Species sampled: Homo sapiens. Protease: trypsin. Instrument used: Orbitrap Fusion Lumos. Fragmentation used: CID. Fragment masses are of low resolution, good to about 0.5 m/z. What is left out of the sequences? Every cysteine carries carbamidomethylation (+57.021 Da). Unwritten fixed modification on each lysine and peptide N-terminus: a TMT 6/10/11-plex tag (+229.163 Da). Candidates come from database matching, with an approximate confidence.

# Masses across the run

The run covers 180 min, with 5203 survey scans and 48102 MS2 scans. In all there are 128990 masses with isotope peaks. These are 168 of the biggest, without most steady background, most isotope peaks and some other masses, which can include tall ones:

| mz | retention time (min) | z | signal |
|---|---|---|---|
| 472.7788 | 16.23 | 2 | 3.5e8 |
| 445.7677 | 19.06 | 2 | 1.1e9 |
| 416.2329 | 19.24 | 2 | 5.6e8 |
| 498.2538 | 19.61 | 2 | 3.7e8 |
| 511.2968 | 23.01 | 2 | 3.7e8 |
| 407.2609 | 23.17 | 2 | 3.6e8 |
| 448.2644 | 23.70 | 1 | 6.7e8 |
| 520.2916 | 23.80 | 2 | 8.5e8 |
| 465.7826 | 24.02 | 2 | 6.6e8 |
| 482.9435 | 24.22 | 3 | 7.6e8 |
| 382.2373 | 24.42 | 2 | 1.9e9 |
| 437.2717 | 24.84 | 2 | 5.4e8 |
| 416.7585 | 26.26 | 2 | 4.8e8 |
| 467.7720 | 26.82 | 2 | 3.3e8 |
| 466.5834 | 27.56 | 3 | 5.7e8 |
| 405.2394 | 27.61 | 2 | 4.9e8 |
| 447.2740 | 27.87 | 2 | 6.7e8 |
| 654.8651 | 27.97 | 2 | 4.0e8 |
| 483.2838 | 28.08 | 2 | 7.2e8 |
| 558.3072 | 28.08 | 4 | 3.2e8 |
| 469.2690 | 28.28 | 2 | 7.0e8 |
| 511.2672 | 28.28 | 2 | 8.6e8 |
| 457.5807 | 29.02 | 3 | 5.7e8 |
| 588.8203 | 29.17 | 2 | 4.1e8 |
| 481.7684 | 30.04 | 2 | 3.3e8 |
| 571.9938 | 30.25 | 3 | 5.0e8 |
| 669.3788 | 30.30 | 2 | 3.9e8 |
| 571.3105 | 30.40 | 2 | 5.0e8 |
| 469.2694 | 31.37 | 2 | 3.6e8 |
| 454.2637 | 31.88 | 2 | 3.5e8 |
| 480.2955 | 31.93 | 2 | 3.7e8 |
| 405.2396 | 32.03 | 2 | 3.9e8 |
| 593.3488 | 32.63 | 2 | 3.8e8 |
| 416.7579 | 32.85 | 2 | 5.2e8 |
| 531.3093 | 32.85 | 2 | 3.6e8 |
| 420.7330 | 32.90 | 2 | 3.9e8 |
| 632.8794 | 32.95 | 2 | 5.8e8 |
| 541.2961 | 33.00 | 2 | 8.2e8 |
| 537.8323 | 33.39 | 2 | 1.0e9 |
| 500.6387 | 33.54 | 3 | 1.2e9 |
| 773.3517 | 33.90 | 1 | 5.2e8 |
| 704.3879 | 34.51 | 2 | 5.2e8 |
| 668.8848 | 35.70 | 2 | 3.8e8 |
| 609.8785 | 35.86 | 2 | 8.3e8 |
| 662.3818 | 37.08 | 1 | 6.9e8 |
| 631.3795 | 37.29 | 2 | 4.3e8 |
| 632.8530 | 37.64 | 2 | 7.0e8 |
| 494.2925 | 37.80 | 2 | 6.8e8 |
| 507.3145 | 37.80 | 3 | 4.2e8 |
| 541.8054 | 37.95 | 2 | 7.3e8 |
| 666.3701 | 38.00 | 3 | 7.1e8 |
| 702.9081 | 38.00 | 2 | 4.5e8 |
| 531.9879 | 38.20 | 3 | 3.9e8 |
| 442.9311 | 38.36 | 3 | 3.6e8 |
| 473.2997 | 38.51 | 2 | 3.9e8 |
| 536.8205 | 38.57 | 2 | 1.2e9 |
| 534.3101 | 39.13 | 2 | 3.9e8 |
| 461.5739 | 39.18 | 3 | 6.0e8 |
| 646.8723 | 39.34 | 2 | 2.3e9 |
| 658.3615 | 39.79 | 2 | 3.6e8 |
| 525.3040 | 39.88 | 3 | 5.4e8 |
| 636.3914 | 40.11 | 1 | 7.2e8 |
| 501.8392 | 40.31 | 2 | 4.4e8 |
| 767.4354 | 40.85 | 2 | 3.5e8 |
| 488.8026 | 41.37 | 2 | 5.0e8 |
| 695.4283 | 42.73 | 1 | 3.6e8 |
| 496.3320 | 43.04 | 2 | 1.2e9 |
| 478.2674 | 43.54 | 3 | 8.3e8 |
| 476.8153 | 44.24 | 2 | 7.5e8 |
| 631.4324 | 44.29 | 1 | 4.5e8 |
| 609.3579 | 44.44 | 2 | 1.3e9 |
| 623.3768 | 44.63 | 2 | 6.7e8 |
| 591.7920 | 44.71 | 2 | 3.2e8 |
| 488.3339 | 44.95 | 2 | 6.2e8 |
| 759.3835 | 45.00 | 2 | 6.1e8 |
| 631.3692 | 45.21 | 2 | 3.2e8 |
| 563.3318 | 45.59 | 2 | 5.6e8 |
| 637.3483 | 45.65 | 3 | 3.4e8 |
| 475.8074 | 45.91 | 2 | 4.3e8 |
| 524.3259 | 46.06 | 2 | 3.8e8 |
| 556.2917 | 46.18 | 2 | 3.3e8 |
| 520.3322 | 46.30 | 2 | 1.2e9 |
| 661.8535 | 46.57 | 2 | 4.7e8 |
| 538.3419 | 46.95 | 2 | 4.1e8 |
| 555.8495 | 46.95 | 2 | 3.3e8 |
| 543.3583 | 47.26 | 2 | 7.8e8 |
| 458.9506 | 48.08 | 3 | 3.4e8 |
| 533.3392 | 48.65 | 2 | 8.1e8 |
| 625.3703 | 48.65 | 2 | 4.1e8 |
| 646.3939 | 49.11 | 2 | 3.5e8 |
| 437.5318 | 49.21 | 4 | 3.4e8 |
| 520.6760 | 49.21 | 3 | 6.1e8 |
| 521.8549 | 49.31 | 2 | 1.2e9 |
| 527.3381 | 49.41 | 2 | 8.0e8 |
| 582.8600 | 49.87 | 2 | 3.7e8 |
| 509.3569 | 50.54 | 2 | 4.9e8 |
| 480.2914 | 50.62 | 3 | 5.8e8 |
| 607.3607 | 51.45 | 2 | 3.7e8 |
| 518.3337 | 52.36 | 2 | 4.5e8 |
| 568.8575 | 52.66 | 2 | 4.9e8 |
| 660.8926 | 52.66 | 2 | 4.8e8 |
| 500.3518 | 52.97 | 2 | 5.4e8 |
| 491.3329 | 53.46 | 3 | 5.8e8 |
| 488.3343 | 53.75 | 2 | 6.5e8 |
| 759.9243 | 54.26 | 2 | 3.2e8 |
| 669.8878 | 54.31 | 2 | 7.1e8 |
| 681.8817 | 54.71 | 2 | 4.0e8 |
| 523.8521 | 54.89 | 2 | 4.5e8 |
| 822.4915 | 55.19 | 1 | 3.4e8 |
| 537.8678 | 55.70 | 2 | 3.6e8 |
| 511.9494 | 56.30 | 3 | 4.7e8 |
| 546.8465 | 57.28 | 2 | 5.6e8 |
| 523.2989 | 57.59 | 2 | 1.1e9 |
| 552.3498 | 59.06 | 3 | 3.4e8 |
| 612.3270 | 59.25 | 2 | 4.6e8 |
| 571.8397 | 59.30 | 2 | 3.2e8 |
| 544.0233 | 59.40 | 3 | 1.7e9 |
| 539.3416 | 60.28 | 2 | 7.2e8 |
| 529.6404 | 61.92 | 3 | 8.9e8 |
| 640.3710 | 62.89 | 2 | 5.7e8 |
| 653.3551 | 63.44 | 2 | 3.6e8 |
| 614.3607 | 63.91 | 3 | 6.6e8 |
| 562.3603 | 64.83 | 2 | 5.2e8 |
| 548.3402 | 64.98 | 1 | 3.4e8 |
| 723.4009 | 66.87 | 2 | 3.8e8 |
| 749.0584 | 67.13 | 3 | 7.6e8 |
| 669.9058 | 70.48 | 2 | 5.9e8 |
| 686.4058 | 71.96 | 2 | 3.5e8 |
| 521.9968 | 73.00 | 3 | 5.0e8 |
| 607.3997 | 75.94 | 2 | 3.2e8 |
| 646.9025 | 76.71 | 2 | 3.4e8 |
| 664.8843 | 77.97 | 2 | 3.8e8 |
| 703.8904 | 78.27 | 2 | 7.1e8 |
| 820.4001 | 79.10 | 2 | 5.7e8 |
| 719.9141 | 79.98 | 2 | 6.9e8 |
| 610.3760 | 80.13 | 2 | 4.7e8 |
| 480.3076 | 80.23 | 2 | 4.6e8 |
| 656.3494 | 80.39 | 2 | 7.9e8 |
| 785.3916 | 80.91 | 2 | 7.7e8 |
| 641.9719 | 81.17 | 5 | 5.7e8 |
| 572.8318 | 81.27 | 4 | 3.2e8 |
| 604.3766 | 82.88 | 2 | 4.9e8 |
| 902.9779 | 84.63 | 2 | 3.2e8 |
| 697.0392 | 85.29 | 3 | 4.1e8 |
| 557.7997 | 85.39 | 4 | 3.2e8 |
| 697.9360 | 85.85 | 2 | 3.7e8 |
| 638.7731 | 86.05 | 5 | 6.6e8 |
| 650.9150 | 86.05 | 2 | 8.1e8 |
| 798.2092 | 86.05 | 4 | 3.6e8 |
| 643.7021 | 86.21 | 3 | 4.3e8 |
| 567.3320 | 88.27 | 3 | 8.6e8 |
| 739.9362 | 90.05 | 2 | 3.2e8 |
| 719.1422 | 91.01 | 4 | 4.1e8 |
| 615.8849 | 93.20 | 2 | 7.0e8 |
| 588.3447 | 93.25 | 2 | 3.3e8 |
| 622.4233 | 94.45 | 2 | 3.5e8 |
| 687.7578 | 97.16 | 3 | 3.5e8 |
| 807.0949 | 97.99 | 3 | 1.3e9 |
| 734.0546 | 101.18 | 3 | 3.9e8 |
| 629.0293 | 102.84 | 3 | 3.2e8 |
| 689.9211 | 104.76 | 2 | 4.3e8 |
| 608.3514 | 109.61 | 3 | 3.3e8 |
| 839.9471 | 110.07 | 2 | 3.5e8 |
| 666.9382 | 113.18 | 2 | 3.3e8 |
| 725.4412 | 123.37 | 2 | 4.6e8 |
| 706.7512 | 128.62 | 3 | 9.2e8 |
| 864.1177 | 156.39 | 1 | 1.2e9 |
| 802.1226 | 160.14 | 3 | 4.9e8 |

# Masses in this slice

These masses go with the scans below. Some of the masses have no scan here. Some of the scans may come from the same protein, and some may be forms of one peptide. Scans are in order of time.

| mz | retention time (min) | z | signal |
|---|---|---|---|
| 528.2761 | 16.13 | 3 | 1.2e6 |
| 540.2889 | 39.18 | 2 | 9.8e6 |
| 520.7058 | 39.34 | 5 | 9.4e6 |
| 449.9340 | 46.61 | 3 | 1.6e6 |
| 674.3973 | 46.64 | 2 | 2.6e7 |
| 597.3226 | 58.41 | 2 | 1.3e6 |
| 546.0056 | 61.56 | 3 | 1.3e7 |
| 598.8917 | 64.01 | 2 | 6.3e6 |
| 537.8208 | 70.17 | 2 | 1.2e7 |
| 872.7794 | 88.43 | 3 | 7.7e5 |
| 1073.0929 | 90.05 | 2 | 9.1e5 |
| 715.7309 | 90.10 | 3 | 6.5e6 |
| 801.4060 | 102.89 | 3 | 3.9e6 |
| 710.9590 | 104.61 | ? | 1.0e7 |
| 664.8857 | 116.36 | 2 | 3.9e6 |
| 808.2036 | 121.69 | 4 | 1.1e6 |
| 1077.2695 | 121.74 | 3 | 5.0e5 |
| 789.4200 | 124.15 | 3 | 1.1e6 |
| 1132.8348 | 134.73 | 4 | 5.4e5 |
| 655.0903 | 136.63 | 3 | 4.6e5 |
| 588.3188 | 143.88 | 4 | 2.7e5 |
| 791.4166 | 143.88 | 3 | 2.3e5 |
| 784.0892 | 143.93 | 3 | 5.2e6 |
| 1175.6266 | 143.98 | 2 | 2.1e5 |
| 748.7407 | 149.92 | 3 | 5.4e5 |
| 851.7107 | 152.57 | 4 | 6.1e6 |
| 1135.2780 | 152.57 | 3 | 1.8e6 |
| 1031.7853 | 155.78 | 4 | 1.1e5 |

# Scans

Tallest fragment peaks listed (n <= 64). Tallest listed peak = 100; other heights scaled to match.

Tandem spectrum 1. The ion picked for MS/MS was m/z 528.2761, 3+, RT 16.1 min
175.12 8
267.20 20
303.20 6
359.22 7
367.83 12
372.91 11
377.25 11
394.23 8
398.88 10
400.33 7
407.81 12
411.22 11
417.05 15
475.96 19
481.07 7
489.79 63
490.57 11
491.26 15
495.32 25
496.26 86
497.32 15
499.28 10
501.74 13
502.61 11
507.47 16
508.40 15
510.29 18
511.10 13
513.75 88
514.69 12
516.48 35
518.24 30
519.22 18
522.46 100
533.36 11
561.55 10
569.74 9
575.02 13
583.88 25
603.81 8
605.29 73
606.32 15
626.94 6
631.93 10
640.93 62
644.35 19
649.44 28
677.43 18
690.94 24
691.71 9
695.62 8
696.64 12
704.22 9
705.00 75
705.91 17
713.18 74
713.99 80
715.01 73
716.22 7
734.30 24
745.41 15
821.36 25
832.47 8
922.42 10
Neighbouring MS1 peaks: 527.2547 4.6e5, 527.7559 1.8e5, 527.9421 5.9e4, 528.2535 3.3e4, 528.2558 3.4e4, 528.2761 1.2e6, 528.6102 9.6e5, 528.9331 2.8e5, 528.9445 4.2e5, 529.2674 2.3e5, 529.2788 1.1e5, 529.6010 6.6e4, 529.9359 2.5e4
ID: FRQTSESTNQR (confidence 0.99)
Fragment annotation: 522.46 precursor-H2O+++; 705.00 b10++; 605.29 y5; 489.79 b6++; 640.93 b9++; 518.24 y4; 821.36 y7; 583.88 b8++; 734.30 y6; 267.20 b2++; 644.35 b3-NH3; 606.32 y5 iso1; 745.41 b4-NH3; 575.02 b8-H2O++; 367.83 y6++; 533.36 b2 or b7++; 411.22 y7++; 377.25 b1; 631.93 b9-H2O++; 922.42 y8; 175.12 y1; 832.47 b5-NH3; 603.81 y10++; 400.33 y3-NH3

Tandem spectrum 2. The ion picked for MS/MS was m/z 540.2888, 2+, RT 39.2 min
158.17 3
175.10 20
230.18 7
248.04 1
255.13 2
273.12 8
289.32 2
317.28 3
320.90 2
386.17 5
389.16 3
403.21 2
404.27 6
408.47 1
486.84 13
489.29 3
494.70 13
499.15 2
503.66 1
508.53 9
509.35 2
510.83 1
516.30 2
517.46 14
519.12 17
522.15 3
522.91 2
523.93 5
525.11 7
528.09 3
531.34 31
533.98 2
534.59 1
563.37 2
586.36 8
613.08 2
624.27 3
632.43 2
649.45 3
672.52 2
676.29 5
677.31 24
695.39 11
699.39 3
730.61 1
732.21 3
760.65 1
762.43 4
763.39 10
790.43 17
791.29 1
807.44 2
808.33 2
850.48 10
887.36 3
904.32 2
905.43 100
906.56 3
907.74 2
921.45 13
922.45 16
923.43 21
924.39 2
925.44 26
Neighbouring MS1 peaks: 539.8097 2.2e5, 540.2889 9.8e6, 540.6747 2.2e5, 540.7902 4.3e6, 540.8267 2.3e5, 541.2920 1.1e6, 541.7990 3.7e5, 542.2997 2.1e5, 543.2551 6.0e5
ID: SSLDICR (confidence 0.55)
Fragment annotation: 905.43 b6; 531.34 precursor-H2O++; 175.10 y1; 517.46 b3; 763.39 y6; 404.27 b2; 676.29 y5; 386.17 b2-H2O; 906.56 b6 iso1; 489.29 a3; 887.36 b6-H2O; 317.28 b1; 158.17 y1-NH3; 563.37 y4

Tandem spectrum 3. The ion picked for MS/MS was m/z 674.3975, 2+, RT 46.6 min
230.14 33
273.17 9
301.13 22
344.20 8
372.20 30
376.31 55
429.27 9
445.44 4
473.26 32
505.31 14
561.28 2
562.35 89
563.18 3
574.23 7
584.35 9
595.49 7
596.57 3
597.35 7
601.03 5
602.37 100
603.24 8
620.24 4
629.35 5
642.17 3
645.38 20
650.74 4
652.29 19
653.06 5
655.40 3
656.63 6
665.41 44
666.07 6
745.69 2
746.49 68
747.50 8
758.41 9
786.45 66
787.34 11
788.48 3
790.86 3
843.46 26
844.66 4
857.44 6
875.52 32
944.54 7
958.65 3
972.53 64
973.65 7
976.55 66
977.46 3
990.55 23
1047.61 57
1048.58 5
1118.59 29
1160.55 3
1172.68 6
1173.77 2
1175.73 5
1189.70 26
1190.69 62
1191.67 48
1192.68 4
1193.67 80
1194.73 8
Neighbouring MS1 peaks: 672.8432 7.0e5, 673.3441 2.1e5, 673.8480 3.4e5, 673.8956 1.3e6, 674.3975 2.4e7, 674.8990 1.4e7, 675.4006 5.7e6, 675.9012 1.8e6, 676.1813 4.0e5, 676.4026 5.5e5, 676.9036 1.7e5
ID: AATEALGEK (confidence 0.99)
Fragment annotation: 602.37 b4; 562.35 y3; 746.49 y5; 786.45 b6; 976.55 y7; 972.53 b8; 1047.61 y8; 376.31 y1; 665.41 precursor-H2O++; 875.52 y6; 473.26 b3; 372.20 b2; 843.46 b7; 301.13 b1; 645.38 a5; 505.31 y2; 787.34 b6 iso1; 584.35 b4-H2O; 273.17 a1; 758.41 a6; 429.27 y6-H2O++; 747.50 y5 iso1; 344.20 a2; 603.24 b4 iso1; 973.65 b8 iso1; 944.54 a8; 857.44 y6-H2O; 1048.58 y8 iso1; 445.44 a3; 563.18 y3 iso1; 958.65 y7-H2O; 977.46 y7 iso1; 655.40 b5-H2O

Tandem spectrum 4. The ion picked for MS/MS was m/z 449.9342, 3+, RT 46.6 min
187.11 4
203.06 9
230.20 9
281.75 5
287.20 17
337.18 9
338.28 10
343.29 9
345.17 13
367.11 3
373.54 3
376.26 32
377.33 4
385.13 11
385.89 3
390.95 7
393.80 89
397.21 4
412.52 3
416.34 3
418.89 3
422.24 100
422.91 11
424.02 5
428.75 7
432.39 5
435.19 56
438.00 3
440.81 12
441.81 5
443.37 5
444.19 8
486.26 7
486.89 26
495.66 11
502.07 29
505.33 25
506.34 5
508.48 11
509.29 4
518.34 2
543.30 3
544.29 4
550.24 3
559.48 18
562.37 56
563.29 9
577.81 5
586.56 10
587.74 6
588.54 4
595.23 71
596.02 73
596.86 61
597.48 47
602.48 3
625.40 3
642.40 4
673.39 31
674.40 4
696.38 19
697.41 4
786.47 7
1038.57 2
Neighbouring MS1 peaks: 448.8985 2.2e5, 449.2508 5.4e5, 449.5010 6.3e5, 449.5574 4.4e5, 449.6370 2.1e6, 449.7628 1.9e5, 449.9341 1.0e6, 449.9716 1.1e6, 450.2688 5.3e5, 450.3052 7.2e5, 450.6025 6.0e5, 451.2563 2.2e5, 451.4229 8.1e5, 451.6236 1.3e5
The same neutral mass as scan 3, at another charge and at about the same time. The peaks in common include that scan's b4, b6, y1, y2 and y3.
ID: AATEALGEK (confidence 0.99)
Fragment annotation: 422.24 b7++; 393.80 b6++; 562.37 y3; 376.26 y1; 673.39 b5; 486.89 b8++; 505.33 y2; 338.28 y4++; 337.18 b5++; 563.29 y3 iso1; 786.47 b6; 281.75 y3++; 506.34 y2 iso1; 377.33 y1 iso1; 674.40 b5 iso1; 544.29 y3-H2O; 602.48 b4

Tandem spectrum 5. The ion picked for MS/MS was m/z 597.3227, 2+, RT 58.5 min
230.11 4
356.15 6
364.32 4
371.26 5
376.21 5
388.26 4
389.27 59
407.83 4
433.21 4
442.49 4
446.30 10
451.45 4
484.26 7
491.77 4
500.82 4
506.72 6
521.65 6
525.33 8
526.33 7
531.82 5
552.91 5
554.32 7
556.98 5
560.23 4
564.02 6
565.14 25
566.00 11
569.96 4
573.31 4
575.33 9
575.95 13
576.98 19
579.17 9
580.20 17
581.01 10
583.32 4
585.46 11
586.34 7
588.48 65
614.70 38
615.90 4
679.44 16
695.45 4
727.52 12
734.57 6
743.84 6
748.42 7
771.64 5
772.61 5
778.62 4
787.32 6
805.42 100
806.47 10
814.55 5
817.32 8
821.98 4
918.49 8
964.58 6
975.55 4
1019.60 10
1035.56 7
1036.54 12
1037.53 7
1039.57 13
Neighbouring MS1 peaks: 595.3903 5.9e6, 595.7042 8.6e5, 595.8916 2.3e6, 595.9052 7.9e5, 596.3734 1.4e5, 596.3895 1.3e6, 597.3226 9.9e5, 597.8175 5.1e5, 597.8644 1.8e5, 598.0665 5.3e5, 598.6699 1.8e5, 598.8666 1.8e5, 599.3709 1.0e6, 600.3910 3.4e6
ID: SEMIDITR (confidence 0.95)
Fragment annotation: 805.42 b5; 588.48 precursor-H2O++; 389.27 y3; 806.47 b5 iso1; 1019.60 b7; 446.30 b2; 918.49 b6; 748.42 y6; 787.32 b5-H2O; 371.26 y3-H2O

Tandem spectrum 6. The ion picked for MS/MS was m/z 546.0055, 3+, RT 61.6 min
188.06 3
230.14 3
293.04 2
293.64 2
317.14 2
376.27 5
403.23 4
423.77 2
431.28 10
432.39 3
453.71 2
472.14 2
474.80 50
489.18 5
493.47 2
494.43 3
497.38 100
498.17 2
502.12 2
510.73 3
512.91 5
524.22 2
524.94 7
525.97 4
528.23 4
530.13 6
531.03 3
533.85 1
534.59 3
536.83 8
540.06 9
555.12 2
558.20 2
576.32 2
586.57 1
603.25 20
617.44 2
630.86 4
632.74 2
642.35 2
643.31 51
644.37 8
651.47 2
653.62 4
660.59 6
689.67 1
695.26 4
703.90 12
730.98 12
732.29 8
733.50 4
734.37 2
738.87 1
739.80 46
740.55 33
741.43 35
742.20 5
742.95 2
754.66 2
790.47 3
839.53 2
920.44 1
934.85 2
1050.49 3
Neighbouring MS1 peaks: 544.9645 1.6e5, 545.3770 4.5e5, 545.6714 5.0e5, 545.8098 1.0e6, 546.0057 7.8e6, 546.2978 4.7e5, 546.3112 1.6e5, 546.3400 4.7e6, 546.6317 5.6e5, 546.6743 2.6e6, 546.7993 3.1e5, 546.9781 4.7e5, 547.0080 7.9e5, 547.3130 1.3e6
ID: SNPDFLKK (confidence 0.99)
Fragment annotation: 497.38 y4++; 643.31 b4; 603.25 y6++; 431.28 b2; 540.06 precursor-H2O+++; 644.37 b4 iso1; 660.59 y7++; 376.27 y1; 630.86 b7++; 403.23 a2; 528.23 b3; 432.39 b2 iso1; 790.47 b5; 423.77 y3++

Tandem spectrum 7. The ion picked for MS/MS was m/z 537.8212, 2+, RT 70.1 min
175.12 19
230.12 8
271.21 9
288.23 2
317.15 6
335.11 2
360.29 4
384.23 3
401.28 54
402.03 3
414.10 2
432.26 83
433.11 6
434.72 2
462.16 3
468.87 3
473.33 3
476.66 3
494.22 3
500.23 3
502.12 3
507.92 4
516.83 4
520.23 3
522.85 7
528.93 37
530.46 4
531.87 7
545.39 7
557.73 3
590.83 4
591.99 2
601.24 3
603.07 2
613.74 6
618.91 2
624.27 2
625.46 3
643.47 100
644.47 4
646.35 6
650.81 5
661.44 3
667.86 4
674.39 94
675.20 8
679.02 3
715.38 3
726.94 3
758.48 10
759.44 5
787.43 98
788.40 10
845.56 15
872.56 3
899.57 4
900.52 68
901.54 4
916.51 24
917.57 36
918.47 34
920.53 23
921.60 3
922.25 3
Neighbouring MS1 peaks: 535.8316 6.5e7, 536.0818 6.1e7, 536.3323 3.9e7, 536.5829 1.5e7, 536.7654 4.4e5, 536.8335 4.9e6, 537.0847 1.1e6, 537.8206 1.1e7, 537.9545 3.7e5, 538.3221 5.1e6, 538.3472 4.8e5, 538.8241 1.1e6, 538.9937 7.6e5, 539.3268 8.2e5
ID: SVEEILR (confidence 0.40) or SVEELLR (confidence 0.40) or SLEDLLR (confidence 0.05)
Fragment annotation (top candidate): 787.43 b5; 674.39 b4; 900.52 b6; 401.28 y3; 528.93 precursor-H2O++; 175.12 y1; 788.40 b5 iso1; 758.48 y6; 271.21 y2-NH3; 675.20 b4 iso1; 545.39 b3; 646.35 a4; 317.15 b1; 901.54 b6 iso1; 384.23 y3-NH3; 872.56 a6; 288.23 y2

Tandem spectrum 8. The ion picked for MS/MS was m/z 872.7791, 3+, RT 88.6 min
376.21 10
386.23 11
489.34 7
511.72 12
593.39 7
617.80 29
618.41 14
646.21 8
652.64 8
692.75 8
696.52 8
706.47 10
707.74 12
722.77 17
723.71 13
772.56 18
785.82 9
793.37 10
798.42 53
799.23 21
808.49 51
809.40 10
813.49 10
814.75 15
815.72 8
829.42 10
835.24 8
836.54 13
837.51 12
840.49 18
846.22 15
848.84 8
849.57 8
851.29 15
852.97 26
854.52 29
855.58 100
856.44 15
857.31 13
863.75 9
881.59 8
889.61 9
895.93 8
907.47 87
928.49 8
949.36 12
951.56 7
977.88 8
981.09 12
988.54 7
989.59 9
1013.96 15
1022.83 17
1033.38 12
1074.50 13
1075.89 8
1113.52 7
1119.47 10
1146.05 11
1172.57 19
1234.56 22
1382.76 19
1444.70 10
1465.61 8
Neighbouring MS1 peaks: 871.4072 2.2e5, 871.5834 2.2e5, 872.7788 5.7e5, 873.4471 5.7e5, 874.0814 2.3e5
ID: DFTNEAPPAPLPDASASPLSPHR (confidence 0.90)
Fragment annotation: 855.58 y17++; 907.47 b6; 808.49 a5; 617.80 y12++; 1234.56 y12; 1382.76 b11; 1172.57 b9; 722.77 y14++; 836.54 b5; 793.37 y7; 1444.70 y14; 706.47 y6; 951.56 y9; 593.39 b3

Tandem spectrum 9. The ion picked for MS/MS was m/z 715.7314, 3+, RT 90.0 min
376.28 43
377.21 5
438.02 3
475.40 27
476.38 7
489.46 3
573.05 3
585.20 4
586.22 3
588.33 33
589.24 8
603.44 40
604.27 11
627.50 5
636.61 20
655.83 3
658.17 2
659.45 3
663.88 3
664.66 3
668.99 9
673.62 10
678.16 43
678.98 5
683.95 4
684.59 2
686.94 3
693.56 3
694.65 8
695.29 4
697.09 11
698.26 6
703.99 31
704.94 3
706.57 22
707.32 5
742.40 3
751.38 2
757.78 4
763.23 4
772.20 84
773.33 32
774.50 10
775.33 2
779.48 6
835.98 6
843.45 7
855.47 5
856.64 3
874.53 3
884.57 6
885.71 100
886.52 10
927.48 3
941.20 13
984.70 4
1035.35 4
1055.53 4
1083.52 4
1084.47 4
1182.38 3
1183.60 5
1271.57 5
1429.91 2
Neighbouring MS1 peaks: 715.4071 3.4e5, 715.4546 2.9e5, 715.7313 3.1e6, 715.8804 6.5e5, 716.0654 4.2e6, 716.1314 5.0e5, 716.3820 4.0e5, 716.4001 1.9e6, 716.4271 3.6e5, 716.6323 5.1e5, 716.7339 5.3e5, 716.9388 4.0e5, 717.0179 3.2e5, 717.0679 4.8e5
ID: DSGVPGLEADTTGIQVK (confidence 0.99)
Fragment annotation: 885.71 b16++; 772.20 b14++; 678.16 b12-H2O++; 376.28 y1; 603.44 y3; 588.33 b4; 475.40 y2; 706.57 b13-H2O++; 636.61 b11++; 604.27 y3 iso1; 589.24 b4 iso1; 476.38 y2 iso1; 835.98 b15++; 779.48 y13++; 1271.57 b11; 855.47 b7; 377.21 y1 iso1; 1055.53 b9; 686.94 b12++; 874.53 y6; 742.40 b6

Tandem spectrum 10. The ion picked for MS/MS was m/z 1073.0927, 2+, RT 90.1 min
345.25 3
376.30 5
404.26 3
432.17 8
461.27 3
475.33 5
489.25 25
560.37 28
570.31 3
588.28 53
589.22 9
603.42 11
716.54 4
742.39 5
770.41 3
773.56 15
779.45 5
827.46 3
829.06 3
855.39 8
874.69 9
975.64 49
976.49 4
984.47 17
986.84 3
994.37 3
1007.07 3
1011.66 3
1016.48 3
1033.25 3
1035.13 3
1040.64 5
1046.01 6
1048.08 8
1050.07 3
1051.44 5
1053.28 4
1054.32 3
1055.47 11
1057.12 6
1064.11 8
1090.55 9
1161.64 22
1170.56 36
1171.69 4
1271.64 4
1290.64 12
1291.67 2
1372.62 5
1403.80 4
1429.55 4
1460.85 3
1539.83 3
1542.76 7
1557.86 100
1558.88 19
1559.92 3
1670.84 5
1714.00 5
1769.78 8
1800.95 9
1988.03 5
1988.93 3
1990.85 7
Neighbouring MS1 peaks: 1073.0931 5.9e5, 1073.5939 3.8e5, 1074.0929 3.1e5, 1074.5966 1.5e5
The same neutral mass as scan 9, at another charge and at about the same time. Recurring here: scan 9's b7, b9, b11, y1, y2, y3, y6 and y13++.
ID: DSGVPGLEADTTGIQVK (confidence 0.99)
Fragment annotation: 1557.86 y13; 588.28 b4; 975.64 y7; 1170.56 b10; 560.37 a4; 489.25 b3; 1161.64 y9; 1558.88 y13 iso1; 984.47 b8; 773.56 y5; 1290.64 y10; 603.42 y3; 1055.47 b9; 1800.95 y16; 1090.55 y8; 589.22 b4 iso1; 874.69 y6; 432.17 b2; 855.39 b7; 1064.11 precursor-H2O++; 1769.78 b16; 1542.76 b14; 376.30 y1; 1670.84 b15; 475.33 y2; 779.45 y13++; 742.39 b6; 1372.62 b12; 1714.00 y15; 976.49 y7 iso1; 1429.55 b13; 1271.64 b11; 1171.69 b10 iso1; 1403.80 y11; 716.54 y4; 345.25 b1; 570.31 b4-H2O; 1460.85 y12; 404.26 a2; 770.41 y13-H2O++; 461.27 a3; 827.46 a7; 1539.83 y13-H2O; 829.06 y14++; 1291.67 y10 iso1

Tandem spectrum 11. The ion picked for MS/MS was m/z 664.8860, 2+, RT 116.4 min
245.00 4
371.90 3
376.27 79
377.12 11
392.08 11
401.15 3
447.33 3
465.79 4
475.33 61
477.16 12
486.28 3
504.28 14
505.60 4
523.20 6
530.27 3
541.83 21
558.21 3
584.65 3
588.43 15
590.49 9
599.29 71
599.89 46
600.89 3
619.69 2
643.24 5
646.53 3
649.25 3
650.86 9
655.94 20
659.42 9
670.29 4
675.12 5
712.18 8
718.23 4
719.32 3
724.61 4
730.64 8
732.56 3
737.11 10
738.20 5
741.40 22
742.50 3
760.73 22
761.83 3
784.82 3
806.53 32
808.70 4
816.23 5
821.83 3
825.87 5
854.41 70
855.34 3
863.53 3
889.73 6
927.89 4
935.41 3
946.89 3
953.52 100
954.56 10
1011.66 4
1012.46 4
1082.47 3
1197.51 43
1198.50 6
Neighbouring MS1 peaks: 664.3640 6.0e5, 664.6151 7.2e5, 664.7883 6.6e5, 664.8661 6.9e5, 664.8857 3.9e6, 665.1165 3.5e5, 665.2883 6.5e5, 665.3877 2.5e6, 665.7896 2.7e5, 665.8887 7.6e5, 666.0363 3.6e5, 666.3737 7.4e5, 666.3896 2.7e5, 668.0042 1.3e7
ID: SGITAFM[+15.9949]K (confidence 0.85) or SGTIAFM[+15.9949]K (confidence 0.10)
Fragment annotation (top candidate): 953.52 b7; 376.27 y1; 806.53 b6; 741.40 y4; 655.94 precursor-H2O++; 588.43 b4; 377.12 y1 iso1; 954.56 b7 iso1; 659.42 b5; 523.20 y2; 670.29 y3; 742.50 y4 iso1; 935.41 b7-H2O

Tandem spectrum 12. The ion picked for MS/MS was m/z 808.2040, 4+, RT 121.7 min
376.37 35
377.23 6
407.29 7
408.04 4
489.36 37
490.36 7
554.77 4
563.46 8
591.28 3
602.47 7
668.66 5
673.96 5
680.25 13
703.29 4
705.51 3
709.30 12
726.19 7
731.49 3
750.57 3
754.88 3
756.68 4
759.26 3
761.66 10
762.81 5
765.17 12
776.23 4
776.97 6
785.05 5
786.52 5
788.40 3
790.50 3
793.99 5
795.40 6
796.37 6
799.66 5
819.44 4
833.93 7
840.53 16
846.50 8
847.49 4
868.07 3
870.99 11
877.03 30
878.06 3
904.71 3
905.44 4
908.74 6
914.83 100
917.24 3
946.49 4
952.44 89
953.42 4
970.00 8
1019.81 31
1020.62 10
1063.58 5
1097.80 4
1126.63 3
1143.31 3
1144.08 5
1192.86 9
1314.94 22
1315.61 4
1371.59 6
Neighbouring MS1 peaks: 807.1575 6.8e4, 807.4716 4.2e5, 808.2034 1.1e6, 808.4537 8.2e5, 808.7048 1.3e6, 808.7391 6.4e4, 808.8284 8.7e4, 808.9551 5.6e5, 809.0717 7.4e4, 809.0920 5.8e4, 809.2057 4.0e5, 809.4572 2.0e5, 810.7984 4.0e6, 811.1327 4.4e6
ID: LKIPSQPLDASASGDVSCVDEILK (confidence 0.99)
Fragment annotation: 489.36 y2; 376.37 y1; 1019.81 b16++; 1314.94 b21++; 840.53 b12++; 761.66 b10++; 1192.86 b19++; 563.46 b6++; 846.50 y5; 970.00 b15++; 602.47 y3; 407.29 b3++; 490.36 y2 iso1; 377.23 y1 iso1; 847.49 y5 iso1; 1097.80 a6; 731.49 y4; 1143.31 b18++

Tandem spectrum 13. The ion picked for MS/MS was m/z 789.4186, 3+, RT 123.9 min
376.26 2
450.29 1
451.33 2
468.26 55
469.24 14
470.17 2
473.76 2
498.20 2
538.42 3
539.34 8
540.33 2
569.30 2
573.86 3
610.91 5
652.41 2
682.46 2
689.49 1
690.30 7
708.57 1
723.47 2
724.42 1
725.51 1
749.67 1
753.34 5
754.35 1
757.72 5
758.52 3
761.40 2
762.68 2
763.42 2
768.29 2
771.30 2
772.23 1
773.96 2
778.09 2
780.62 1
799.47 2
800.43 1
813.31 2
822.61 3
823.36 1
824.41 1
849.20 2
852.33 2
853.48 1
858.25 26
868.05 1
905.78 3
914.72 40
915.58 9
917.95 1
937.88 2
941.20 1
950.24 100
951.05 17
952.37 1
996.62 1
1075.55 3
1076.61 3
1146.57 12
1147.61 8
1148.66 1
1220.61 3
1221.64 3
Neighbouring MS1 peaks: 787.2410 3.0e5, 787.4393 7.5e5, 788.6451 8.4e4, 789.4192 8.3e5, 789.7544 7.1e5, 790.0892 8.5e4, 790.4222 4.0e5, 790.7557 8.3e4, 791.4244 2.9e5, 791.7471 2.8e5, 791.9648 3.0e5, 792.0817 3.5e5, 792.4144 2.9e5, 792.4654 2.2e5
ID: LVDELM[+15.9949]EAPGDVEALAPPVR (confidence 0.90)
Fragment annotation: 950.24 b16++; 468.26 y4; 914.72 b15++; 858.25 b14++; 469.24 y4 iso1; 1146.57 b8; 539.34 y5; 1147.61 b8 iso1; 610.91 y12++; 1220.61 y12; 822.61 b13++; 1221.64 y12 iso1; 1075.55 b7; 723.47 y7; 473.76 b6++; 652.41 y6; 799.47 b5; 540.33 y5 iso1; 724.42 y7 iso1

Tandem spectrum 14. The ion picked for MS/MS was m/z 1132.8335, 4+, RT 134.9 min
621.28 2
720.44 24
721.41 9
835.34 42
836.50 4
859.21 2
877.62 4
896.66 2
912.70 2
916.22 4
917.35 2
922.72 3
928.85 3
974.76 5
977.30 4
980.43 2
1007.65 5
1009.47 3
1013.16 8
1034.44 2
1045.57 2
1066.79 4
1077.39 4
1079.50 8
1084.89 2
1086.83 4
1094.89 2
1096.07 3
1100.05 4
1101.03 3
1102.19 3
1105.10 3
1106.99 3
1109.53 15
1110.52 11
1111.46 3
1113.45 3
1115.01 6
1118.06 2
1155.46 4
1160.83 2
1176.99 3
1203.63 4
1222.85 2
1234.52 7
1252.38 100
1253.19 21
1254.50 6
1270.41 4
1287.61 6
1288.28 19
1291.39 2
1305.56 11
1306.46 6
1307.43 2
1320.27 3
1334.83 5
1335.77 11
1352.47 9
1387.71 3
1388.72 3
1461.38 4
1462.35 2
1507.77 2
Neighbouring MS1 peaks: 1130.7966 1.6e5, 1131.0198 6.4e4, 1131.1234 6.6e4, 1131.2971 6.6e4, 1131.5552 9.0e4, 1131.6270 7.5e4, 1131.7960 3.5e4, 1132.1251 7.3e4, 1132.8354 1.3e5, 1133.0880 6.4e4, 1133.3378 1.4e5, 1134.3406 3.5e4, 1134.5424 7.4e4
ID: NYNVPYEPDSVVM[+15.9949]AEAPPGVETDLIDVGFTDDVKK picked at isotope +1 (confidence 0.90)
Fragment annotation: 1252.38 y19++; 835.34 y19+++; 720.44 b4; 1109.53 b7; 1110.52 b7 iso1; 721.41 b4 iso1; 1352.47 y21++; 1203.63 y18++; 1461.38 y23++; 1387.71 y22++; 621.28 b3; 1507.77 b11; 980.43 b6

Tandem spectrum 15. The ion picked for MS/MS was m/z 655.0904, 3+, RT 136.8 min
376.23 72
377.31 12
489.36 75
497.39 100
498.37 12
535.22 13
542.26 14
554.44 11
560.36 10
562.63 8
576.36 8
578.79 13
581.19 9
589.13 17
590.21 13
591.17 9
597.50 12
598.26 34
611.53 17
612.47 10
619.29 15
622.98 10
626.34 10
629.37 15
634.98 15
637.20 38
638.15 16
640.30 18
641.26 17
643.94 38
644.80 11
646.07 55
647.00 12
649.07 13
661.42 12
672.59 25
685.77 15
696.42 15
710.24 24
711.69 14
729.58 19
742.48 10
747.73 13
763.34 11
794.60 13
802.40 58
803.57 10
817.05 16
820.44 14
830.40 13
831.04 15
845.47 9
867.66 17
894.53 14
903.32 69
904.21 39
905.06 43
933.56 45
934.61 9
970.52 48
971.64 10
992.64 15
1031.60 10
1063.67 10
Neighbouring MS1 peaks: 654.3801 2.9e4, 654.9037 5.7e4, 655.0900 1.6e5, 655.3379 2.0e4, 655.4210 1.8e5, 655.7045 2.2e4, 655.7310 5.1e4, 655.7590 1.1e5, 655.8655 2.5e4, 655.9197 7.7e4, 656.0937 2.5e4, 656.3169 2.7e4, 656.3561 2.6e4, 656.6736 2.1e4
ID: TIQGLIDFIKK (confidence 0.98)
Fragment annotation: 497.39 y4++; 376.23 y1; 970.52 b7; 611.53 y6++; 817.05 y10++; 629.37 b4; 696.42 y8++; 794.60 b10++; 377.31 y1 iso1; 971.64 b7 iso1; 742.48 b5

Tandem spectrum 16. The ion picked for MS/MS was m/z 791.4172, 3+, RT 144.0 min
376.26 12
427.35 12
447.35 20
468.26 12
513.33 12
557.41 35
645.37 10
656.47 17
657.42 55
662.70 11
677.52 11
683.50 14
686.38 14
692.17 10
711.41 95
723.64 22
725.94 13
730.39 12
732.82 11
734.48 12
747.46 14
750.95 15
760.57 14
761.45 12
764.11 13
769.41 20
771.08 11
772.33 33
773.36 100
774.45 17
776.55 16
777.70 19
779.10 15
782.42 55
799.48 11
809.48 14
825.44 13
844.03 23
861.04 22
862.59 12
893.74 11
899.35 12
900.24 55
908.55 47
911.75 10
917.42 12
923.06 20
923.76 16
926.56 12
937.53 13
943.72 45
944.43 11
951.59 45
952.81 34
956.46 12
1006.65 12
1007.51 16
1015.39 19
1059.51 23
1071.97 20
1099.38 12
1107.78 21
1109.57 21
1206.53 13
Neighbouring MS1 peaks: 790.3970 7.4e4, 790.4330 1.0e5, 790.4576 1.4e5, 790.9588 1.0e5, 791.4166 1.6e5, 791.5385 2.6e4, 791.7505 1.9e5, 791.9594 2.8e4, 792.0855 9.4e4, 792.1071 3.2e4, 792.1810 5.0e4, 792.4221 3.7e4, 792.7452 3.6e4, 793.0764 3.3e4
ID: LVDELMEAPGDVEALAPPVR + a sodium ion in place of a proton (+21.982 Da) (site open) (confidence 0.40)
Fragment annotation: 711.41 b11++; 657.42 y13++; 908.55 y17++; 951.59 y9; 557.41 b3; 844.03 y16++; 1059.51 b7; 861.04 b14++; 723.64 y7; 1015.39 y19++; 686.38 b4; 825.44 b13++; 917.42 b15++; 468.26 y4; 799.48 b5

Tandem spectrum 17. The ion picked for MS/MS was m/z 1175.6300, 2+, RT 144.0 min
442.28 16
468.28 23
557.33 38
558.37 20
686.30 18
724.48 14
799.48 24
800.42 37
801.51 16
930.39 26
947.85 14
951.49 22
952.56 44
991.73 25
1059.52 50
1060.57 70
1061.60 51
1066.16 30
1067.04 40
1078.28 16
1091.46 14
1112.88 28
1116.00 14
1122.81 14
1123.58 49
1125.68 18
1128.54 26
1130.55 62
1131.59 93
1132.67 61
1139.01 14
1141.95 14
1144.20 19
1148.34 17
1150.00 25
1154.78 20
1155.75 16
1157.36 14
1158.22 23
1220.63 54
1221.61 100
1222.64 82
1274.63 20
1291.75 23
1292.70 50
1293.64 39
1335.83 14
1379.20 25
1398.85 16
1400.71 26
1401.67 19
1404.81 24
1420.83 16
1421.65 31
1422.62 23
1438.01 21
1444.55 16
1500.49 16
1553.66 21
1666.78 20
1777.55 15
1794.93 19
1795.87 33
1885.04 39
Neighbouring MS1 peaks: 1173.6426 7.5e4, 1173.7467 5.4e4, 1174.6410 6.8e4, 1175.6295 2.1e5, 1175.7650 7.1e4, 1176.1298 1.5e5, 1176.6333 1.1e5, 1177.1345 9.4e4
Compared with scan 13, this peptide measures about 15.99 Da lighter. Shared peaks include scan 13's b5, y4 and y12. Shifted by that mass: that scan's b7 to 1059.52, b8 to 1130.55.
ID: LVDELMEAPGDVEALAPPVR (confidence 0.99)
Fragment annotation: 1130.55 b8; 1220.63 y12; 1059.52 b7; 1123.58 y11; 557.33 b3; 930.39 b6; 799.48 b5; 1291.75 y13; 468.28 y4; 951.49 y9; 1274.63 y13-NH3; 686.30 b4; 442.28 b2; 1420.83 y14

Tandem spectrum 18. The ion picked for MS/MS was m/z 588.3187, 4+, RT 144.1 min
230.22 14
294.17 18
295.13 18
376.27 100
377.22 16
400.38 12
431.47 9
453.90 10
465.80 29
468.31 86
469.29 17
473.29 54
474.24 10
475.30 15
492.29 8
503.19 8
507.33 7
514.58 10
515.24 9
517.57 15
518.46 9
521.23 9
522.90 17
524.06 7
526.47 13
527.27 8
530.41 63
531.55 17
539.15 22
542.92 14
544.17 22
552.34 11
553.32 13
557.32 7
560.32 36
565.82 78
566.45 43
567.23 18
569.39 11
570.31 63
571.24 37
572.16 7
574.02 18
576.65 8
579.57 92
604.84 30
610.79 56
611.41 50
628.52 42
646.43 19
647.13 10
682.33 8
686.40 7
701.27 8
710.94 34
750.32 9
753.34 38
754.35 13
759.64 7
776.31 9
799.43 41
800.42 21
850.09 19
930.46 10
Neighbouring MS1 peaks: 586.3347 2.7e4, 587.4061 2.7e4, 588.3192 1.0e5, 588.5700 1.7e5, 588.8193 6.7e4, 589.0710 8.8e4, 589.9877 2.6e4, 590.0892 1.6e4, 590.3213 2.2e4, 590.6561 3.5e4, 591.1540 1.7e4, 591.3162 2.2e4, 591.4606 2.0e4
Same neutral mass as scan 17, in a different charge state and at about the same time. Recurring here: scan 17's b3, b4, b5, b6 and y4.
ID: LVDELMEAPGDVEALAPPVR (confidence 0.90)
Fragment annotation: 468.31 y4; 610.79 y12++; 799.43 b5; 710.94 y14++; 800.42 b5 iso1; 646.43 y13++; 850.09 b14++; 469.29 y4 iso1; 930.46 b6; 776.31 y15++; 557.32 b3; 686.40 b4

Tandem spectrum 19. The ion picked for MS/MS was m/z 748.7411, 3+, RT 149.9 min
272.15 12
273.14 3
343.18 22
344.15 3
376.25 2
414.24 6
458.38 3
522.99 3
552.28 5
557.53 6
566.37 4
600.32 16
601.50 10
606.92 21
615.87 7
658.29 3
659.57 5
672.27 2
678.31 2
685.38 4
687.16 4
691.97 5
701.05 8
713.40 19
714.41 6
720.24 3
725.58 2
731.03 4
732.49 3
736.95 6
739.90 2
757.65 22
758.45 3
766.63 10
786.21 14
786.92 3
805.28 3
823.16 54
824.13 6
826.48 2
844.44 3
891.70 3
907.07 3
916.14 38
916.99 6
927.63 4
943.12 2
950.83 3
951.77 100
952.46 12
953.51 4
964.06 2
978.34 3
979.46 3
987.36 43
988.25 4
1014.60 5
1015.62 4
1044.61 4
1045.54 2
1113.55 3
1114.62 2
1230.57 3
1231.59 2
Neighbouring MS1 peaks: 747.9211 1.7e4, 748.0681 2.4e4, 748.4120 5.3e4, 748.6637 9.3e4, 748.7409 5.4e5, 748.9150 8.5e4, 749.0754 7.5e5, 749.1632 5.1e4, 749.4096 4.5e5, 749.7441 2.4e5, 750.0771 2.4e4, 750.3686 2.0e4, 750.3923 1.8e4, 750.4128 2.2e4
ID: ELDSGLAESVSTLIWAAPR (confidence 0.99)
Fragment annotation: 951.77 b16++; 823.16 b14++; 987.36 b17++; 916.14 b15++; 343.18 y3; 757.65 y14++; 606.92 b10-H2O++; 713.40 y6; 600.32 y5; 786.21 y15++; 272.15 y2; 766.63 b13++; 615.87 b10++; 414.24 y4; 714.41 y6 iso1; 1014.60 y9; 1015.62 y9 iso1; 1044.61 b8; 566.37 b9++; 927.63 y8; 844.44 b6; 1230.57 b10; 1231.59 b10 iso1; 1045.54 b8 iso1

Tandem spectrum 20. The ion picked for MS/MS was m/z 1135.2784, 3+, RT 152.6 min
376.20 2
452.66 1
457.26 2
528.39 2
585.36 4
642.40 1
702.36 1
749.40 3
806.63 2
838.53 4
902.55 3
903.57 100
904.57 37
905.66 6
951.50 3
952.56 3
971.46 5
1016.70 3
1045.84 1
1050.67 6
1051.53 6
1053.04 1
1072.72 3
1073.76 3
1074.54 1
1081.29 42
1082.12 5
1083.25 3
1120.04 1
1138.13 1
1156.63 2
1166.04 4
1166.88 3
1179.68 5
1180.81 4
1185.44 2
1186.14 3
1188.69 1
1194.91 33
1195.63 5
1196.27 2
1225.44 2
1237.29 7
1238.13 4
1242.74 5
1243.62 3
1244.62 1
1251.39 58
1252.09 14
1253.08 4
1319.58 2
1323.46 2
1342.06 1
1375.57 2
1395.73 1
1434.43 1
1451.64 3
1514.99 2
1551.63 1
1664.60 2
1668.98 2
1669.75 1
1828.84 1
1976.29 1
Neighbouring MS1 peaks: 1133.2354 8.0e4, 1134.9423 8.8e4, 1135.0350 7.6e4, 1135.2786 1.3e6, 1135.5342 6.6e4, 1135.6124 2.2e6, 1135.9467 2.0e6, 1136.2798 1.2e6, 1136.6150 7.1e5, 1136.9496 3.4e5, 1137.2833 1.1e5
ID: QVQGPVLVEDTCLCFNALGGLPGPYIK (confidence 0.99)
Fragment annotation: 903.57 y6; 1251.39 b21++; 1081.29 b17++; 904.57 y6 iso1; 1194.91 b20++; 1050.67 b8; 1179.68 b9; 585.36 b3; 838.53 b6; 1180.81 b9 iso1; 1166.04 b19++; 951.50 b7; 749.40 y4; 1016.70 y7; 457.26 b2; 1668.98 b13; 642.40 b4

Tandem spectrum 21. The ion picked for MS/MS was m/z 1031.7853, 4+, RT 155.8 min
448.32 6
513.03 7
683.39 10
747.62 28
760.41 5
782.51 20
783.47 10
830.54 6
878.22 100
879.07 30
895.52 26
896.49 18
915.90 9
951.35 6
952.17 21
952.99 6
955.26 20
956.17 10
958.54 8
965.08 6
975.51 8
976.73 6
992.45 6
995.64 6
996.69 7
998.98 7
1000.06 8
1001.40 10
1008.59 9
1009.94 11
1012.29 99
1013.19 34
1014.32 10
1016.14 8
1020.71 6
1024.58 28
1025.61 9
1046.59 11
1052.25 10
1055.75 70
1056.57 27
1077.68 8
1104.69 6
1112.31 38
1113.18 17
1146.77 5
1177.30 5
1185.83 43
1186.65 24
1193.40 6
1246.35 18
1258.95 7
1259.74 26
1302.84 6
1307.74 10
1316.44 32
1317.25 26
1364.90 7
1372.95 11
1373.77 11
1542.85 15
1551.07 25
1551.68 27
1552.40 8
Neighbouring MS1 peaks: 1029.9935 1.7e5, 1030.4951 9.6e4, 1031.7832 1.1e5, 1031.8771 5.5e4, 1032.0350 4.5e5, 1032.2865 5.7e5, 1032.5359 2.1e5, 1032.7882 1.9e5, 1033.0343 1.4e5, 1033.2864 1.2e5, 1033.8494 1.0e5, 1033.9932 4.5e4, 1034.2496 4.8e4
ID: VAGPEVLEPMQLNFFLSNPVEQVSCGDNHVVVLTR (confidence 0.90)
Fragment annotation: 878.22 y23+++ or b14++; 1012.29 y18++; 1055.75 y19++; 1185.83 y21++; 1112.31 y20++; 1316.44 y23++; 747.62 b12++; 1024.58 b8; 895.52 b7; 1551.07 y27++; 782.51 b6; 955.26 y17++; 896.49 b7 iso1; 1046.59 y19-H2O++; 1372.95 y24++; 683.39 b5; 783.47 b6 iso1; 1025.61 b8 iso1; 996.69 a8

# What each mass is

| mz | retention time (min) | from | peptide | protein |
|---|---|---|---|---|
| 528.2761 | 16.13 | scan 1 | FRQTSESTNQR | TMED9 |
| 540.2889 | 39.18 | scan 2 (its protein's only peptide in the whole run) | SSLDICR (uncertain) | ZBTB8B, if the peptide is right (rests on one peptide) |
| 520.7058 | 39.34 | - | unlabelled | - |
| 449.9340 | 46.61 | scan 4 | AATEALGEK | MPRIP |
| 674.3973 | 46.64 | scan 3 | AATEALGEK | MPRIP |
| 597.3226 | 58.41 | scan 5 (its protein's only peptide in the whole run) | SEMIDITR | CSGALNACT2 (rests on one peptide) |
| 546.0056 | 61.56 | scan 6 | SNPDFLKK | MPRIP |
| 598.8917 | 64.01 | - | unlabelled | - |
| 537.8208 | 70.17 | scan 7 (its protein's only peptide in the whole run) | SVEEILR (only a guess) | FAM149B1 (or a close relative), if the peptide is right (rests on one peptide) |
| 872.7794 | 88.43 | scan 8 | DFTNEAPPAPLPDASASPLSPHR | MPRIP |
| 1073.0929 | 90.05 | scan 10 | DSGVPGLEADTTGIQVK | EHBP1L1 |
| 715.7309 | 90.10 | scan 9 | DSGVPGLEADTTGIQVK | EHBP1L1 |
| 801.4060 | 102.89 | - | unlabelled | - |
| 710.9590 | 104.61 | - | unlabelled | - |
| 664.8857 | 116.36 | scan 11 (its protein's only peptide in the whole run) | SGITAFM[+15.9949]K | ZFAT (rests on one peptide) |
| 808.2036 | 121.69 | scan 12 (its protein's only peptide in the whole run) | LKIPSQPLDASASGDVSCVDEILK | AFF4 (rests on one peptide) |
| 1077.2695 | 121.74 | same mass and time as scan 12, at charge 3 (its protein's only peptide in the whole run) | LKIPSQPLDASASGDVSCVDEILK | AFF4 (rests on one peptide) |
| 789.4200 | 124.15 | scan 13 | LVDELM[+15.9949]EAPGDVEALAPPVR | ADGRE5 |
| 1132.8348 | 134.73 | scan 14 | NYNVPYEPDSVVM[+15.9949]AEAPPGVETDLIDVGFTDDVKK picked at isotope +1 | IST1 |
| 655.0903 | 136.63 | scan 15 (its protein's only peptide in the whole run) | TIQGLIDFIKK | ATG12 (rests on one peptide) |
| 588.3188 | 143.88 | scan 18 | LVDELMEAPGDVEALAPPVR | ADGRE5 |
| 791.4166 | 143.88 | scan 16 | LVDELMEAPGDVEALAPPVR, carrying a sodium ion in place of a proton (+21.982 Da) at an undetermined site (only a guess) | ADGRE5, if the peptide is right |
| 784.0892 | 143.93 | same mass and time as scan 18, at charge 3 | LVDELMEAPGDVEALAPPVR | ADGRE5 |
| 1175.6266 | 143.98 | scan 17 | LVDELMEAPGDVEALAPPVR | ADGRE5 |
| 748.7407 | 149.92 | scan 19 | ELDSGLAESVSTLIWAAPR | IST1 |
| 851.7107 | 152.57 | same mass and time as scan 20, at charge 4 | QVQGPVLVEDTCLCFNALGGLPGPYIK | ITPA |
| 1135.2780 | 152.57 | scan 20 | QVQGPVLVEDTCLCFNALGGLPGPYIK | ITPA |
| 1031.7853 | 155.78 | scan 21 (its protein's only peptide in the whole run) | VAGPEVLEPMQLNFFLSNPVEQVSCGDNHVVVLTR | NEK9 (rests on one peptide) |

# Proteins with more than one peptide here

- Scans 3, 4, 6 and 8: 3 peptides of Myosin phosphatase Rho-interacting protein (MPRIP, Q6WCQ1). These scans cover residues 346-368, 968-976 and 993-1000 of its 1025 residues.
- Scans 14 and 19: 2 peptides of IST1 homolog (IST1, P53990). These scans cover residues 91-109 and 172-206 of its 364 residues.